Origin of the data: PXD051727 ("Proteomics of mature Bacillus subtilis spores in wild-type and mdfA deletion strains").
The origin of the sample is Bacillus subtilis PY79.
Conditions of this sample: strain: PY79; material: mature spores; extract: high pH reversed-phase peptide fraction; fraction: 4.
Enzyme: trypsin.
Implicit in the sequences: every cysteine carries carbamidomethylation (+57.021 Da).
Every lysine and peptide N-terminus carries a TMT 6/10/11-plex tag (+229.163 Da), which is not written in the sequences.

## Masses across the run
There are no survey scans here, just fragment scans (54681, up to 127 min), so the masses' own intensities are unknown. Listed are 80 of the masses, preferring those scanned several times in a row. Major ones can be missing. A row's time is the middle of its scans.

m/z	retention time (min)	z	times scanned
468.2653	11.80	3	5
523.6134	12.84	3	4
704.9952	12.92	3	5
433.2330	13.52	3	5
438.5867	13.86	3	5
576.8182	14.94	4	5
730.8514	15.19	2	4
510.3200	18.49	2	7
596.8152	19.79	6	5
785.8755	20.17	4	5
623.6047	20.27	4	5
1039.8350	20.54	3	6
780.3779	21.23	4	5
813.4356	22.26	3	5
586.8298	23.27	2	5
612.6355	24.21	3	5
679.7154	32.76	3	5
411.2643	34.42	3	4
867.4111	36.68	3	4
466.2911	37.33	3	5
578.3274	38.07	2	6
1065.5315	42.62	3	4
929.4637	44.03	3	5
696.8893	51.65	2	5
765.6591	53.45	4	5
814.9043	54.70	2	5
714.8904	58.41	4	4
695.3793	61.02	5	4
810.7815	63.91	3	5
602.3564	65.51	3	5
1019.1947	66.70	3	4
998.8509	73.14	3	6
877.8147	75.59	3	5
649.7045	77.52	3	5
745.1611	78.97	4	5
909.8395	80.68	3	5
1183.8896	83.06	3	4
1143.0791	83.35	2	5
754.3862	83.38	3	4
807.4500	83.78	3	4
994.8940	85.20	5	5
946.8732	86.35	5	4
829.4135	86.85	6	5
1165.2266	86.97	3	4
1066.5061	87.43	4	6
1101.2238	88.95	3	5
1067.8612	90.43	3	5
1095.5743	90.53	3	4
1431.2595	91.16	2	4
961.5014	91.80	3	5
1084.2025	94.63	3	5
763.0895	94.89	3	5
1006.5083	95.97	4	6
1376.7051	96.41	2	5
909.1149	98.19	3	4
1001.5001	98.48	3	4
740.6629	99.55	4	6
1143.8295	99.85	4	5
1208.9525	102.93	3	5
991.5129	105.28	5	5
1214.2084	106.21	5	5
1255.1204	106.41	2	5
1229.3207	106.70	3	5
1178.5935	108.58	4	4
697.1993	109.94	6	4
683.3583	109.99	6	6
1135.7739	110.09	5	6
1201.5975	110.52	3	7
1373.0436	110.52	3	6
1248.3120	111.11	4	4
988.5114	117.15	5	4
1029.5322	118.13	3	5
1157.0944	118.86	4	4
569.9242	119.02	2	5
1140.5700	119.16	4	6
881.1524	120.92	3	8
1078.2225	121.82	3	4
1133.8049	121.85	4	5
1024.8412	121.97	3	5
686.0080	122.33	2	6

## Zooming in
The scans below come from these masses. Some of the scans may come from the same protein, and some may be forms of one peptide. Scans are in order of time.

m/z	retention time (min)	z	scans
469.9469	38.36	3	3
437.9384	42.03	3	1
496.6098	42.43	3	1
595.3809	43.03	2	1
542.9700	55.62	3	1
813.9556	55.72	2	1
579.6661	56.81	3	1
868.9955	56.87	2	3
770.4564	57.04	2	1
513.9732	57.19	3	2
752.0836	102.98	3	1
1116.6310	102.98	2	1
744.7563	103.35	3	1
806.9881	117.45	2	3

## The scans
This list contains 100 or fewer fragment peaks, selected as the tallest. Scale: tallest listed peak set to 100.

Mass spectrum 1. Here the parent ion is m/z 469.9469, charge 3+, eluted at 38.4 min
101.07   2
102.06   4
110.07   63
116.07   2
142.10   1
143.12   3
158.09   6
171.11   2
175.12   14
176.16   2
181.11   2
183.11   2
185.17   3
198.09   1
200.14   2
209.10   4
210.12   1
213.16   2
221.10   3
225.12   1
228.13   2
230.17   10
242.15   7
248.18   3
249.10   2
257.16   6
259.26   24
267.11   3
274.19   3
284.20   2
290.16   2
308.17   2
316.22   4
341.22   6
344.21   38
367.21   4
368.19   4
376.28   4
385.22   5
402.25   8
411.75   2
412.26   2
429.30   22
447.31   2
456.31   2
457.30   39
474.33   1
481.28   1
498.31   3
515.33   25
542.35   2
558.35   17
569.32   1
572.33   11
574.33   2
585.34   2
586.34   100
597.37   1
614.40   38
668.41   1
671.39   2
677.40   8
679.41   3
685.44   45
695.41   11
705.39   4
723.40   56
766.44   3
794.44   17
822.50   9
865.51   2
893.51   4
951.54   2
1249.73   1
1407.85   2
Suggested sequence: NIEHAVIQVR [0.99]
From: ATP-dependent RNA helicase DbpA (dbpA, P42305)
Ions assigned: y1 at 175.12 | y2 at 274.19 | y3 at 402.25 | y4 at 515.33 | y5 at 614.40 | y6 at 685.44 | y7 at 822.50 | y7++ at 411.75 | y8 at 951.54 | b1 at 344.21 | b2 at 457.30 | b3 at 586.34 | b4 at 723.40 | b5 at 794.44 | b6 at 893.51 | y1-NH3 at 158.09 | y2-NH3 at 257.16 | y3-NH3 at 385.22 | y4-NH3 at 498.31 | y5-NH3 at 597.37 | y6-NH3 at 668.41 | b3-NH3 at 569.32 | b4-H2O at 705.39 | a1 at 316.22 | a2 at 429.30 | a3 at 558.35 | a5 at 766.44 | a6 at 865.51 | internal-AV-CO at 143.12 | internal-AV at 171.11 | internal-HA-CO at 181.11 | internal-VI-CO at 185.17 | internal-QV-CO at 200.14 | internal-HA at 209.10 | internal-VI at 213.16 | internal-QV at 228.13 | internal-IQ at 242.15 | internal-EH-H2O at 249.10 | internal-EH at 267.11 | internal-AVI at 284.20 | internal-HAV at 308.17 | internal-VIQ at 341.22 | internal-AVIQ at 412.26 | Q immonium at 101.07 | E immonium at 102.06 | H immonium at 110.07 | cleaved tag at 230.17

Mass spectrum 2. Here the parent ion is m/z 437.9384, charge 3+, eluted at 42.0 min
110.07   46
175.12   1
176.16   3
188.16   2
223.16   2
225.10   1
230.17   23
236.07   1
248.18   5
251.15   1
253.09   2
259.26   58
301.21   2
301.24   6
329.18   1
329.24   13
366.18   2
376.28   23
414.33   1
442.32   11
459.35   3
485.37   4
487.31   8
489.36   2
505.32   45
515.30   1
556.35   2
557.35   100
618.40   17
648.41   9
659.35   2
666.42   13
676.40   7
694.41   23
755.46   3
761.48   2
Suggested sequence: VLDHIEK [0.99]
From: ATP-dependent RNA helicase DbpA (dbpA, P42305)
Ions assigned: y1 at 376.28 | y2 at 505.32 | y3 at 618.40 | y4 at 755.46 | b1 at 329.24 | b2 at 442.32 | b3 at 557.35 | b4 at 694.41 | y2-H2O at 487.31 | b4-H2O at 676.40 | a1 at 301.24 | a2 at 414.33 | a4 at 666.42 | internal-HI-CO at 223.16 | internal-DH-CO at 225.10 | internal-HI at 251.15 | internal-DH at 253.09 | internal-LDH at 366.18 | H immonium at 110.07 | cleaved tag at 230.17

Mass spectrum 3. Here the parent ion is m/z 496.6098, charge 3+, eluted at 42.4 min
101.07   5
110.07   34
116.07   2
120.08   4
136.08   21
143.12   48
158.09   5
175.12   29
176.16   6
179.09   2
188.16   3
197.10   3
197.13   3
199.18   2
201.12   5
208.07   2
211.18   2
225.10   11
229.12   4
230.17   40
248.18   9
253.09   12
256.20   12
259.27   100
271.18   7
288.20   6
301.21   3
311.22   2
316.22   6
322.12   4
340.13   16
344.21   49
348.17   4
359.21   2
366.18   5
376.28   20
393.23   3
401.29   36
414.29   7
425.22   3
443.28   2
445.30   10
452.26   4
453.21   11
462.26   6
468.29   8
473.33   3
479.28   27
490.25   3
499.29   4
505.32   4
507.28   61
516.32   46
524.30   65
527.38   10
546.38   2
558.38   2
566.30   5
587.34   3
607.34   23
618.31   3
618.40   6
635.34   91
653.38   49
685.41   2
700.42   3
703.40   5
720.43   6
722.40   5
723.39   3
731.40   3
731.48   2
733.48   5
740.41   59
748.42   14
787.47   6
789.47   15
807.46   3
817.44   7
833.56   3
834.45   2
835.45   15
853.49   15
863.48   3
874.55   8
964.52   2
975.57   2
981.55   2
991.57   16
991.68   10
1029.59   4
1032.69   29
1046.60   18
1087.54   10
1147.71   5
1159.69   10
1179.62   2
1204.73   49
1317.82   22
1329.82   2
Suggested sequence: NYQISHDILR [0.99]
From: ATP-dependent RNA helicase DbpA (dbpA, P42305)
Ions assigned: y1 at 175.12 | y2 at 288.20 | y3 at 401.29 | y4 at 516.32 | y5 at 653.38 | y6 at 740.41 | y7 at 853.49 | y8 at 981.55 | b1 at 344.21 | b2 at 507.28 | b3 at 635.34 | b4 at 748.42 | b5 at 835.45 | b7 at 1087.54 | y1-NH3 at 158.09 | y2-NH3 at 271.18 | y4-NH3 at 499.29 | y6-H2O at 722.40 | y8-NH3 at 964.52 | b2-NH3 at 490.25 | b3-NH3 at 618.31 | b4-NH3 at 731.40 | b5-H2O at 817.44 | a1 at 316.22 | a2 at 479.28 | a3 at 607.34 | a4 at 720.43 | a5 at 807.46 | internal-SH-CO at 197.10 | internal-IS at 201.12 | internal-SH at 225.10 | internal-DI at 229.12 | internal-HD at 253.09 | internal-SHD-H2O at 322.12 | internal-SHD at 340.13 | internal-HDI at 366.18 | internal-ISHD at 453.21 | Q immonium at 101.07 | H immonium at 110.07 | Y immonium at 136.08 | cleaved tag at 230.17

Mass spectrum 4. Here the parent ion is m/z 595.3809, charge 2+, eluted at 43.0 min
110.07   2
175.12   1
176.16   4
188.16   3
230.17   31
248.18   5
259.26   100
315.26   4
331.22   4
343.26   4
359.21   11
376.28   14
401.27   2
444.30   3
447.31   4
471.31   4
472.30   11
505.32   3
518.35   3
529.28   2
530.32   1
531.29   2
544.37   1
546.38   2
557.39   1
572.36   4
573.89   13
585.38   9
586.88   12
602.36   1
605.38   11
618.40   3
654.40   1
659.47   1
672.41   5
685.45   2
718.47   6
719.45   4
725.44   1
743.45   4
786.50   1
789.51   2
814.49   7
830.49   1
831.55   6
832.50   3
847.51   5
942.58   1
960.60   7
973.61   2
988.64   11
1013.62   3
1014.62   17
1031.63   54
Suggested sequence: ELISAAK [0.99]
From: Bifunctional non-homologous end joining protein LigD (ligd, O34398)
Ions assigned: y1 at 376.28 | y2 at 447.31 | y3 at 518.35 | y4 at 605.38 | y5 at 718.47 | y6 at 831.55 | b1 at 359.21 | b2 at 472.30 | b3 at 585.38 | b4 at 672.41 | b5 at 743.45 | b6 at 814.49 | b4-H2O at 654.40 | b5-H2O at 725.44 | a1 at 331.22 | a2 at 444.30 | a3 at 557.39 | a6 at 786.50 | cleaved tag at 230.17

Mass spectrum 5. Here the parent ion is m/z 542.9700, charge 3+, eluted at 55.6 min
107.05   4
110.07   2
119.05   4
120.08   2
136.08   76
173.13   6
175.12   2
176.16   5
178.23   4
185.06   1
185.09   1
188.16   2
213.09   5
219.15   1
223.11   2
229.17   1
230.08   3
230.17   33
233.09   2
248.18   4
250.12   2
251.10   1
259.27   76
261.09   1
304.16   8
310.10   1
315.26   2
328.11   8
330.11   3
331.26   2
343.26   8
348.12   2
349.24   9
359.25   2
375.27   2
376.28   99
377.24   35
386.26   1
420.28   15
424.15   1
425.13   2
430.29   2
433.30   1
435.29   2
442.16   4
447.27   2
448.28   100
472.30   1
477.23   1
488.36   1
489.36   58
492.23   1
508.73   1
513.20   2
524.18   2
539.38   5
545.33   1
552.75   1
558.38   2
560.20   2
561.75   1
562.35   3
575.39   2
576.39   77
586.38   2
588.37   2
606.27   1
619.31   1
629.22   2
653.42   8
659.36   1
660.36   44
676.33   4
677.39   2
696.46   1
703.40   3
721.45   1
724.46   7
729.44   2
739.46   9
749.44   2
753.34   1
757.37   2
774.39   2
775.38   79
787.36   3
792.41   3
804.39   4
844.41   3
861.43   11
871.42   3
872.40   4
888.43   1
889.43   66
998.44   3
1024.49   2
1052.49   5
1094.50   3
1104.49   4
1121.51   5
Suggested sequence: IPVNAVQGSLDER [0.90]
From: Uncharacterized protein YugN (yugN, O05246)
Ions assigned: y1 at 175.12 | y2 at 304.16 | y5 at 619.31 | y6 at 676.33 | y7 at 804.39 | b1 at 343.26 | b3 at 539.38 | b4 at 653.42 | b5 at 724.46 | y7-NH3 at 787.36 | a1 at 315.26 | a5 at 696.46 | cleaved tag at 230.17
Likely also present: FAPDDNYSIK (3+), giving y1 at 376.28 | b2 at 448.28 | y2 at 489.36 | b3 at 545.33 | y3 at 576.39 | b4 at 660.36 | y4 at 739.46 | b5 at 775.38 | b6 at 889.43 | b7 at 1052.49

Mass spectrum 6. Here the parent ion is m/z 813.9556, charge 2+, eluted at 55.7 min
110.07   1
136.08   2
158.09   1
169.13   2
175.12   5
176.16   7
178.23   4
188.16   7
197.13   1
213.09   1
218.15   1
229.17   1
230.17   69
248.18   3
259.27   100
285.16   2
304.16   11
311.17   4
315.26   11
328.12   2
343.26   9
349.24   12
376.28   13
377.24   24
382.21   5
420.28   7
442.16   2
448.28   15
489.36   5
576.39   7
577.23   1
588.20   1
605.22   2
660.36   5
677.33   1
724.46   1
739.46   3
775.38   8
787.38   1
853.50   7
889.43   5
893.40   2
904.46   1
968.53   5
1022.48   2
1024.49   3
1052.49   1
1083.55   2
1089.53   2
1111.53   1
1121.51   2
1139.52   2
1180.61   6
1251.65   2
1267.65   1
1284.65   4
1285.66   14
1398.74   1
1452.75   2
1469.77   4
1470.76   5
The same neutral mass as scan 5, at another charge and at about the same time. Shared peaks include that scan's b1, b5, y1 and y2.
Suggested sequence: IPVNAVQGSLDER [0.90]
From: Uncharacterized protein YugN (yugN, O05246)
Ions assigned: y1 at 175.12 | y2 at 304.16 | y12 at 1284.65 | b1 at 343.26 | b5 at 724.46 | y1-NH3 at 158.09 | a1 at 315.26 | cleaved tag at 230.17
Likely also present: FAPDDNYSIK (2+), giving y1 at 376.28 | b2 at 448.28 | y2 at 489.36 | y3 at 576.39 | b4 at 660.36 | y4 at 739.46 | b5 at 775.38 | y5 at 853.50 | b6 at 889.43 | y6 at 968.53 | b7 at 1052.49 | y7 at 1083.55 | b8 at 1139.52 | y8 at 1180.61 | y9 at 1251.65

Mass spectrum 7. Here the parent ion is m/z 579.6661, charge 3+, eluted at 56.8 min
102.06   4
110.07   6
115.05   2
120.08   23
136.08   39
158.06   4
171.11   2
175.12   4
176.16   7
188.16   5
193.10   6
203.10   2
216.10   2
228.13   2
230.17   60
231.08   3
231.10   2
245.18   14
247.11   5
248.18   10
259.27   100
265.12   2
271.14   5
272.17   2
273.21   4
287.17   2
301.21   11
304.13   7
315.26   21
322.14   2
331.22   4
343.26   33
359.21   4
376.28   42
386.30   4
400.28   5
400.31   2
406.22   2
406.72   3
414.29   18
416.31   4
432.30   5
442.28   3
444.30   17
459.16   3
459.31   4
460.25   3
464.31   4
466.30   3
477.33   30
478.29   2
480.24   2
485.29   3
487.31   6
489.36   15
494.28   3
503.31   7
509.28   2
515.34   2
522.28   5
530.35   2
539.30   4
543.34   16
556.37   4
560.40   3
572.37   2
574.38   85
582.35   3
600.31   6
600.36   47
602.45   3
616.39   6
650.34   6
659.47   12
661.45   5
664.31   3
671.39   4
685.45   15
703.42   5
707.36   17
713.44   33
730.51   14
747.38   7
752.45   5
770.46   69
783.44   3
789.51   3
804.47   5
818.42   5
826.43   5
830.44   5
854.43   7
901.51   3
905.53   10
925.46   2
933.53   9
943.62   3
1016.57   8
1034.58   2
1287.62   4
Suggested sequence: ALEGLGYTEPTK [0.99]
From: ATP-dependent RNA helicase DbpA (dbpA, P42305)
Ions assigned: y1 at 376.28 | y2 at 477.33 | y3 at 574.38 | y4 at 703.42 | y5 at 804.47 | b1 at 301.21 | b2 at 414.29 | b3 at 543.34 | b4 at 600.36 | b5 at 713.44 | b6 at 770.46 | b7 at 933.53 | b8 at 1034.58 | y2-H2O at 459.31 | y3-H2O at 556.37 | b4-H2O at 582.35 | b6-H2O at 752.45 | b8-H2O at 1016.57 | a1 at 273.21 | a2 at 386.30 | a3 at 515.34 | a5 at 685.45 | a7 at 905.53 | internal-GL at 171.11 | internal-TE-CO at 203.10 | internal-GLG at 228.13 | internal-TE at 231.10 | internal-YT-H2O at 247.11 | internal-YT at 265.12 | internal-GYT-H2O at 304.13 | internal-GYT at 322.14 | E immonium at 102.06 | Y immonium at 136.08 | cleaved tag at 230.17

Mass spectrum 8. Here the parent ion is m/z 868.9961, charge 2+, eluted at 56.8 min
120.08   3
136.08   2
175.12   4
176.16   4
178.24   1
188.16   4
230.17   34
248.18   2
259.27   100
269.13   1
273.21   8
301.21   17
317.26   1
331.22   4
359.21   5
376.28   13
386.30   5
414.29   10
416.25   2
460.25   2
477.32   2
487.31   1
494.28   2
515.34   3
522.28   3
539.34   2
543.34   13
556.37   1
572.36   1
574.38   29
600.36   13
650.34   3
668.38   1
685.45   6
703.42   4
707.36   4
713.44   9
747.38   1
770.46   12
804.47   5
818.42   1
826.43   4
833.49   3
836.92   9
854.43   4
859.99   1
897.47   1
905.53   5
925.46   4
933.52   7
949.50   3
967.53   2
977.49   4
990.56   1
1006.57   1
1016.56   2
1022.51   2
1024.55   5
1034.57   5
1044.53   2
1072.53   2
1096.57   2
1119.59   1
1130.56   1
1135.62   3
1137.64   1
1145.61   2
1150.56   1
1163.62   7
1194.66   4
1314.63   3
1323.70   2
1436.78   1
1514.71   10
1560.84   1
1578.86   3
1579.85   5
Same neutral mass as scan 7, in a different charge state and at about the same time. Shared peaks include scan 7's b6, b7, b8, y1, y2, y3, y4 and y5.
Suggested sequence: ALEGLGYTEPTK [0.99]
From: ATP-dependent RNA helicase DbpA (dbpA, P42305)
Ions assigned: y1 at 376.28 | y2 at 477.32 | y3 at 574.38 | y4 at 703.42 | y5 at 804.47 | y6 at 967.53 | y7 at 1024.55 | y8 at 1137.64 | y9 at 1194.66 | y10 at 1323.70 | y11 at 1436.78 | b1 at 301.21 | b2 at 414.29 | b3 at 543.34 | b4 at 600.36 | b5 at 713.44 | b6 at 770.46 | b7 at 933.52 | b8 at 1034.57 | b9 at 1163.62 | y3-H2O at 556.37 | b8-H2O at 1016.56 | b9-H2O at 1145.61 | a1 at 273.21 | a2 at 386.30 | a3 at 515.34 | a4 at 572.36 | a5 at 685.45 | a7 at 905.53 | a9 at 1135.62 | prec-H2O++ at 859.99 | Y immonium at 136.08 | cleaved tag at 230.17
Likely also present: EYQGFAFGM[+15.9949]GVER (2+), giving y1 at 175.12 | y4 at 460.25 | b2 at 522.28 | b3 at 650.34 | b4 at 707.36 | b5 at 854.43 | b6 at 925.46 | b7 at 1072.53

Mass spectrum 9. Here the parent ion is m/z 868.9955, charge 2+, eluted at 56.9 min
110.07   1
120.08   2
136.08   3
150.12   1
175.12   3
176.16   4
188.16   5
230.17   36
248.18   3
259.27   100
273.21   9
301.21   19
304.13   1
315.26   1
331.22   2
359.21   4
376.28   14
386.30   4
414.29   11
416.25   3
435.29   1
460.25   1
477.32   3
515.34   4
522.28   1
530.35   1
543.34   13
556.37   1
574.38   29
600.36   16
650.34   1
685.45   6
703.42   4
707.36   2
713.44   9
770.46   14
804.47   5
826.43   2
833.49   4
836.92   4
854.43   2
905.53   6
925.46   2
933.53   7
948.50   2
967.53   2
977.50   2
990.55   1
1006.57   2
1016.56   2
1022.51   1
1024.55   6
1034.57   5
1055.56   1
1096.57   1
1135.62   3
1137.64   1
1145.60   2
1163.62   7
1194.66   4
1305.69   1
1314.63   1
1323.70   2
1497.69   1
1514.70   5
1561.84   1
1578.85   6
Same neutral mass as scan 7, in a different charge state and at about the same time. Shared peaks include scan 7's b6, b7, b8, y1, y2, y3, y4 and y5.
Suggested sequence: ALEGLGYTEPTK [0.99]
From: ATP-dependent RNA helicase DbpA (dbpA, P42305)
Ions assigned: y1 at 376.28 | y2 at 477.32 | y3 at 574.38 | y4 at 703.42 | y5 at 804.47 | y6 at 967.53 | y7 at 1024.55 | y8 at 1137.64 | y9 at 1194.66 | y10 at 1323.70 | b1 at 301.21 | b2 at 414.29 | b3 at 543.34 | b4 at 600.36 | b5 at 713.44 | b6 at 770.46 | b7 at 933.53 | b8 at 1034.57 | b9 at 1163.62 | y3-H2O at 556.37 | y10-H2O at 1305.69 | b8-H2O at 1016.56 | b9-H2O at 1145.60 | a1 at 273.21 | a2 at 386.30 | a3 at 515.34 | a5 at 685.45 | a7 at 905.53 | a8 at 1006.57 | a9 at 1135.62 | Y immonium at 136.08 | cleaved tag at 230.17
Likely also present: EYQGFAFGM[+15.9949]GVER (2+), giving y1 at 175.12 | y4 at 460.25 | b2 at 522.28 | b3 at 650.34 | b4 at 707.36 | b5 at 854.43 | b6 at 925.46

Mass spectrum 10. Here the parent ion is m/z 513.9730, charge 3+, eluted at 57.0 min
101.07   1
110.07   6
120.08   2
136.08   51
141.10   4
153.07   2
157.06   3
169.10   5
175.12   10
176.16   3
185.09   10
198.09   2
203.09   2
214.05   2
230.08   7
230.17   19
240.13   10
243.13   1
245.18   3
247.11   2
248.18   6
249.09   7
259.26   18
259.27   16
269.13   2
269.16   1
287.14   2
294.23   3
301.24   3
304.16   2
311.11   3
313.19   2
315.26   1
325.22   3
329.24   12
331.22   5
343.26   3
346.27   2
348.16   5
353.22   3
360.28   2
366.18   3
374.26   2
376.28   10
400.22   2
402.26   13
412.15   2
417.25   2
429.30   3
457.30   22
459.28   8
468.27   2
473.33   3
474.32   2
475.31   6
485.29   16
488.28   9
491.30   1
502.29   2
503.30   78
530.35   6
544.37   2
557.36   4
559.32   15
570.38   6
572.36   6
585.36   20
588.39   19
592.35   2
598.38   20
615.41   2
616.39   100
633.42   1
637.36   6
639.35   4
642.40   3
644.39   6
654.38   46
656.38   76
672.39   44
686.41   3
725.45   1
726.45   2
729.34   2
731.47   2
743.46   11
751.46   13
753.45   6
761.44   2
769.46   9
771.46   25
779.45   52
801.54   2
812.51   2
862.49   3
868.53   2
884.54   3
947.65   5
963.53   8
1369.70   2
Suggested sequence: VQQSVIPAALER [0.99]
From: ATP-dependent RNA helicase DbpA (dbpA, P42305)
Ions assigned: y1 at 175.12 | y2 at 304.16 | y3 at 417.25 | y4 at 488.28 | y5 at 559.32 | y6 at 656.38 | y7 at 769.46 | y8 at 868.53 | b1 at 329.24 | b2 at 457.30 | b3 at 585.36 | b4 at 672.39 | b5 at 771.46 | b6 at 884.54 | y2-NH3 at 287.14 | y3-NH3 at 400.22 | y6-NH3 at 639.35 | b4-H2O at 654.38 | b5-H2O at 753.45 | a1 at 301.24 | a2 at 429.30 | a3 at 557.36 | a4 at 644.39 | a5 at 743.46 | internal-PAA at 240.13 | internal-IPAA at 353.22 | Q immonium at 101.07 | cleaved tag at 230.17

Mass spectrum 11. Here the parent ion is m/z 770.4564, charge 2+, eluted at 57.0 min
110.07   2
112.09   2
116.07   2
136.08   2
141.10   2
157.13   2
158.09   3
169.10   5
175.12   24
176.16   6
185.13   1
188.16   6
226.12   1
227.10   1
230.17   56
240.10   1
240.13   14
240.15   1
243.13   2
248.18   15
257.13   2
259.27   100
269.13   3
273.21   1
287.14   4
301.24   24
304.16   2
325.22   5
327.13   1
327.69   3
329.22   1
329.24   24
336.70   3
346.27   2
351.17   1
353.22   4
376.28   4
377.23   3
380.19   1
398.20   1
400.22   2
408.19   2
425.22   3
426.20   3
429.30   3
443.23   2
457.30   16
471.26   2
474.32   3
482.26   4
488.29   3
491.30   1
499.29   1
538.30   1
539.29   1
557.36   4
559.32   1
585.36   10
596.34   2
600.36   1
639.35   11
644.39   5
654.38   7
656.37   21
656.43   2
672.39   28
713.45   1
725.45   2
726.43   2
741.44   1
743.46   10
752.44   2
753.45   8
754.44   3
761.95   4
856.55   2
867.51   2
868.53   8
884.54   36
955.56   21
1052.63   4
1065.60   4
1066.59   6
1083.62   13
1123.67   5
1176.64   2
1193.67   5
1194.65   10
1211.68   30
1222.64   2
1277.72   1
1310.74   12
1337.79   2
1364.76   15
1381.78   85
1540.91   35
Same neutral mass as scan 10, in a different charge state and at about the same time. The peaks in common include that scan's b4, b6, y1, y2, y4, y5, y6 and y8.
Suggested sequence: VQQSVIPAALER [0.99]
From: ATP-dependent RNA helicase DbpA (dbpA, P42305)
Ions assigned: y1 at 175.12 | y2 at 304.16 | y4 at 488.29 | y5 at 559.32 | y6 at 656.37 | y8 at 868.53 | y9 at 955.56 | y10 at 1083.62 | y11 at 1211.68 | b1 at 329.24 | b2 at 457.30 | b3 at 585.36 | b4 at 672.39 | b6 at 884.54 | b8 at 1052.63 | b9 at 1123.67 | y1-NH3 at 158.09 | y2-NH3 at 287.14 | y3-NH3 at 400.22 | y4-NH3 at 471.26 | y6-NH3 at 639.35 | y7-NH3 at 752.44 | y10-H2O at 1065.60 | y10-NH3 at 1066.59 | y11-H2O at 1193.67 | y11-NH3 at 1194.65 | b4-H2O at 654.38 | b5-H2O at 753.45 | b5-NH3 at 754.44 | b6-NH3 at 867.51 | a1 at 301.24 | a2 at 429.30 | a3 at 557.36 | a4 at 644.39 | a6 at 856.55 | prec-NH3++ at 761.95 | internal-PA-CO at 141.10 | internal-AL-CO at 157.13 | internal-PA at 169.10 | internal-AL at 185.13 | internal-PAA at 240.13 | internal-LE at 243.13 | internal-QQ at 257.13 | internal-IPAA at 353.22 | internal-QQSV at 443.23 | internal-PAALE at 482.26 | R-NH3 immonium at 112.09 | cleaved tag at 230.17

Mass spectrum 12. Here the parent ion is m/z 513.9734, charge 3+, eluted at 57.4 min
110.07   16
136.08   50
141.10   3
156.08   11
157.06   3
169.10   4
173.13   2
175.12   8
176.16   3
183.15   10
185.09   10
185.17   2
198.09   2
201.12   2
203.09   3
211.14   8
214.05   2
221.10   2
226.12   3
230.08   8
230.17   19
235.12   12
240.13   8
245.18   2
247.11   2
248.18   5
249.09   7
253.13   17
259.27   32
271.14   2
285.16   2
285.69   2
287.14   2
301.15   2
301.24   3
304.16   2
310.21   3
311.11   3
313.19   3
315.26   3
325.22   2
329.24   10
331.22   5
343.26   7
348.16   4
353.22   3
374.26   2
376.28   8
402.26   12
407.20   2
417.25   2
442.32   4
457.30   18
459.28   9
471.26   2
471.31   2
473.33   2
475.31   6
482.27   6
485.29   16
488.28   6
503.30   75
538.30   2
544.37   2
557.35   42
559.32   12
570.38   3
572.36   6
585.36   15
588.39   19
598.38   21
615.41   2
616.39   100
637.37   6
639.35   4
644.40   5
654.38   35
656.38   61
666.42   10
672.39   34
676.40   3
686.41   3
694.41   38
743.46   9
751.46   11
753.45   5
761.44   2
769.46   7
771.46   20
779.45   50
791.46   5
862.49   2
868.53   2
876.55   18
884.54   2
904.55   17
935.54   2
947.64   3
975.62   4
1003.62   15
Same neutral mass as scan 11, in a different charge state and at about the same time. Recurring here: scan 11's b4, b6, y1, y2, y4, y5, y6 and y8.
Suggested sequence: VQQSVIPAALER [0.99]
From: ATP-dependent RNA helicase DbpA (dbpA, P42305)
Ions assigned: y1 at 175.12 | y2 at 304.16 | y3 at 417.25 | y4 at 488.28 | y5 at 559.32 | y6 at 656.38 | y7 at 769.46 | y8 at 868.53 | b1 at 329.24 | b2 at 457.30 | b3 at 585.36 | b4 at 672.39 | b5 at 771.46 | b6 at 884.54 | y2-NH3 at 287.14 | y4-NH3 at 471.26 | y6-NH3 at 639.35 | b4-H2O at 654.38 | b5-H2O at 753.45 | a1 at 301.24 | a4 at 644.40 | a5 at 743.46 | internal-PAA at 240.13 | internal-VIP at 310.21 | internal-IPAA at 353.22 | cleaved tag at 230.17

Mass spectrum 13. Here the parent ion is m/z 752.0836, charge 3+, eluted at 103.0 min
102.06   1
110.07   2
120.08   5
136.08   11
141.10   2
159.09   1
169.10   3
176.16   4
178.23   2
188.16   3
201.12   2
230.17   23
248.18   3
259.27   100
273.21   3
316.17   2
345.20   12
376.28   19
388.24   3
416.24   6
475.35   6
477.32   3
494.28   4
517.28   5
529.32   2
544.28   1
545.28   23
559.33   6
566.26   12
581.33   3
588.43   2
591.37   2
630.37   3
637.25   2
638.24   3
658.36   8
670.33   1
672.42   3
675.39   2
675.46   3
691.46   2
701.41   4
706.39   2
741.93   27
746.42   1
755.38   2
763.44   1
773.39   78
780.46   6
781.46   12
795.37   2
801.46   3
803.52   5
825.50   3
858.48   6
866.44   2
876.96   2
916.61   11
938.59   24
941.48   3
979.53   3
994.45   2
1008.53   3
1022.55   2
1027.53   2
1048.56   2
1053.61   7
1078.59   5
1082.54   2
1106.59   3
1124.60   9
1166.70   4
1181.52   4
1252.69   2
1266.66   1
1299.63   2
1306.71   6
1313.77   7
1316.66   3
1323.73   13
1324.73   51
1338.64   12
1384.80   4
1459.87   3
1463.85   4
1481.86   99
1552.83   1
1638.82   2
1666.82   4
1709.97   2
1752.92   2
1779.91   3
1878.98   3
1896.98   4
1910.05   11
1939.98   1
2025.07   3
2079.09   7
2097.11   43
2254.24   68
Suggested sequence: DAEIDPAFLDIGASLVK plus a sodium ion in place of a proton (+21.982 Da), site not determined [0.90]
From: Uncharacterized protein YugN (yugN, O05246)
Ions assigned: y1 at 376.28 | y2 at 475.35 | y3 at 588.43 | y4 at 675.46 | y6 at 803.52 | y7 at 916.61 | y8 at 1053.61 | y9 at 1166.70 | y10 at 1313.77 | y11 at 1384.80 | y12 at 1481.86 | y14 at 1709.97 | y16 at 1910.05 | b1 at 345.20 | b2 at 416.24 | b3 at 545.28 | b4 at 658.36 | b5 at 773.39 | b7 at 941.48 | b10 at 1338.64 | b14 at 1666.82 | b15 at 1779.91 | b16 at 1878.98 | y12-H2O at 1463.85 | b5-H2O at 755.38 | a2 at 388.24 | a3 at 517.28 | a4 at 630.37 | a14 at 1638.82 | prec-NH3+++ at 746.42 | prec at 2254.24 | internal-PAF at 316.17 | internal-PAFLD[+21.9819] at 566.26 | E immonium at 102.06 | F immonium at 120.08 | cleaved tag at 230.17

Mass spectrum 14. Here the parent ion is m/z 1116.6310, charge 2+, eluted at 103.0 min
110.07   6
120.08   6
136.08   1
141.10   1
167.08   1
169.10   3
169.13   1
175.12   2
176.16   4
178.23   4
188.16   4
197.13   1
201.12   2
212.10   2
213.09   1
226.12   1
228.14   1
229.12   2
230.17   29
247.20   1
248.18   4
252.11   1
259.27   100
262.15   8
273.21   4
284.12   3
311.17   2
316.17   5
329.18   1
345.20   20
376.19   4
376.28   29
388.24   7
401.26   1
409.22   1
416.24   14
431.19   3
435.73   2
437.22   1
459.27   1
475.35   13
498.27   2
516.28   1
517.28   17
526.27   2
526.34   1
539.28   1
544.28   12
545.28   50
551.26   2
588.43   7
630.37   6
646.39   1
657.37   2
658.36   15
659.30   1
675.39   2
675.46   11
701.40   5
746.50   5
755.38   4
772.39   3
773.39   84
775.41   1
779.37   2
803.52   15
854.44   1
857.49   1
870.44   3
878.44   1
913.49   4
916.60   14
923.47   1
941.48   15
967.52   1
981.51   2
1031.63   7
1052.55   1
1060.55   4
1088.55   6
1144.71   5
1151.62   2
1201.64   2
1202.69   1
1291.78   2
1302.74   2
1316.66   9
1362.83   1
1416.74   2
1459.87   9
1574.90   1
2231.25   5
Against scan 13, this peptide measures about 21.98 Da lighter. Recurring here: that scan's b5, b7, y1, y2, y3, y4, y6 and y7. Shifted by that mass: that scan's b10 to 1316.66, y8 to 1031.63, y9 to 1144.71, y10 to 1291.78, y11 to 1362.83.
Suggested sequence: DAEIDPAFLDIGASLVK [0.99]
From: Uncharacterized protein YugN (yugN, O05246)
Ions assigned: y1 at 376.28 | y2 at 475.35 | y3 at 588.43 | y4 at 675.46 | y5 at 746.50 | y6 at 803.52 | y7 at 916.60 | y8 at 1031.63 | y9 at 1144.71 | y10 at 1291.78 | y10++ at 646.39 | y11 at 1362.83 | y12 at 1459.87 | y13 at 1574.90 | b1 at 345.20 | b2 at 416.24 | b3 at 545.28 | b4 at 658.36 | b5 at 773.39 | b6 at 870.44 | b7 at 941.48 | b8 at 1088.55 | b9 at 1201.64 | b10 at 1316.66 | b5-H2O at 755.38 | b7-H2O at 923.47 | a2 at 388.24 | a3 at 517.28 | a4 at 630.37 | a7 at 913.49 | a8 at 1060.55 | internal-PA-CO at 141.10 | internal-PA at 169.10 | internal-SL at 201.12 | internal-DP at 213.09 | internal-ID at 229.12 | internal-DPA at 284.12 | internal-PAF at 316.17 | internal-IGAS at 329.18 | internal-FLD at 376.19 | internal-DPAF at 431.19 | internal-PAFLD at 544.28 | F immonium at 120.08 | cleaved tag at 230.17

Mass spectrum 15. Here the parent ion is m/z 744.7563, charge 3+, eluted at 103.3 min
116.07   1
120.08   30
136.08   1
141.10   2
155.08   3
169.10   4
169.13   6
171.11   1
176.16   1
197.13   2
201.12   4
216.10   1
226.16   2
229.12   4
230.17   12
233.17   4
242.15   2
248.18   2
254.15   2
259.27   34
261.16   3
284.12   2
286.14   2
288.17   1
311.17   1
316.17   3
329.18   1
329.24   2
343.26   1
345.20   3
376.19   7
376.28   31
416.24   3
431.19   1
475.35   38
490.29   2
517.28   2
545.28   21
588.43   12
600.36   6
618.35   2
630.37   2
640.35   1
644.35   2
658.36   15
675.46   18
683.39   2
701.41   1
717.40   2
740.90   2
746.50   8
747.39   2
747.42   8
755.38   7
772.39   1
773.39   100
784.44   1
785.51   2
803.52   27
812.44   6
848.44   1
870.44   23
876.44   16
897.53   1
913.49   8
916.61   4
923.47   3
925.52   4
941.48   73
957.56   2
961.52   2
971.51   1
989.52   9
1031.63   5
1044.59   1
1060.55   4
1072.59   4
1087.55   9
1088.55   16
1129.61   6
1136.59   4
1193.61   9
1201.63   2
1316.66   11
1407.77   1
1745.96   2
The same neutral mass as scan 14, in a different charge state and at about the same time. The peaks in common include that scan's y1, y2, y3, y4, y5, y6, y7 and y8.
Suggested sequence: DAEIDPAFLDIGASLVK [0.99]
From: Uncharacterized protein YugN (yugN, O05246)
Ions assigned: y1 at 376.28 | y2 at 475.35 | y3 at 588.43 | y4 at 675.46 | y5 at 746.50 | y6 at 803.52 | y7 at 916.61 | y8 at 1031.63 | b1 at 345.20 | b2 at 416.24 | b3 at 545.28 | b4 at 658.36 | b5 at 773.39 | b6 at 870.44 | b7 at 941.48 | b8 at 1088.55 | b9 at 1201.63 | b10 at 1316.66 | y6-H2O at 785.51 | b4-H2O at 640.35 | b5-H2O at 755.38 | b7-H2O at 923.47 | a3 at 517.28 | a4 at 630.37 | a7 at 913.49 | a8 at 1060.55 | internal-PA-CO at 141.10 | internal-PA at 169.10 | internal-IG at 171.11 | internal-SL at 201.12 | internal-GAS at 216.10 | internal-ID at 229.12 | internal-FL-CO at 233.17 | internal-IGA at 242.15 | internal-FL at 261.16 | internal-DPA at 284.12 | internal-DIG at 286.14 | internal-PAF at 316.17 | internal-IGAS at 329.18 | internal-FLD at 376.19 | internal-DPAF at 431.19 | F immonium at 120.08 | cleaved tag at 230.17

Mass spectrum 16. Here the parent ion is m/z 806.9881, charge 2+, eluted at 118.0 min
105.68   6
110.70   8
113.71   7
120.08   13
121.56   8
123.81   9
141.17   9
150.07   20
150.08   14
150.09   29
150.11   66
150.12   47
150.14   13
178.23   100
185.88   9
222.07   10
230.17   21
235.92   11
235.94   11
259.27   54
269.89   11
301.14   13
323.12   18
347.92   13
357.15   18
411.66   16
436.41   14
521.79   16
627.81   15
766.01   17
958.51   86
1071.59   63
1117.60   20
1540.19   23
Suggested sequence: no peptide assigned

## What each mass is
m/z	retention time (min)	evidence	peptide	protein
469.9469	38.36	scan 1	NIEHAVIQVR	dbpA
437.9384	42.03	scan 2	VLDHIEK	dbpA
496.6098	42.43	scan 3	NYQISHDILR	dbpA
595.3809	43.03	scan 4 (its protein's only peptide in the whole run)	ELISAAK	ligd (rests on one peptide)
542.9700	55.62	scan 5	IPVNAVQGSLDER	yugN
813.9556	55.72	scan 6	IPVNAVQGSLDER	yugN
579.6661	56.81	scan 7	ALEGLGYTEPTK	dbpA
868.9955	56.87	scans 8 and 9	ALEGLGYTEPTK	dbpA
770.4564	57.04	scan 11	VQQSVIPAALER	dbpA
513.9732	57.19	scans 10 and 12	VQQSVIPAALER	dbpA
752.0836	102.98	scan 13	DAEIDPAFLDIGASLVK, carrying a sodium ion in place of a proton (+21.982 Da) at an undetermined site	yugN
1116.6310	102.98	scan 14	DAEIDPAFLDIGASLVK	yugN
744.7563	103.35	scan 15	DAEIDPAFLDIGASLVK	yugN
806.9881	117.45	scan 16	unassigned	-

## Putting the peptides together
- Scans 1, 2, 3, 7, 8, 9, 10, 11 and 12: 5 peptides of ATP-dependent RNA helicase DbpA (dbpA, P42305). These scans cover residues 6-39, 131-137 and 214-223 of its 479 residues.
- Scans 5, 6, 13, 14 and 15: 2 peptides of Uncharacterized protein YugN (yugN, O05246). These scans cover residues 55-67 and 110-126 of its 134 residues.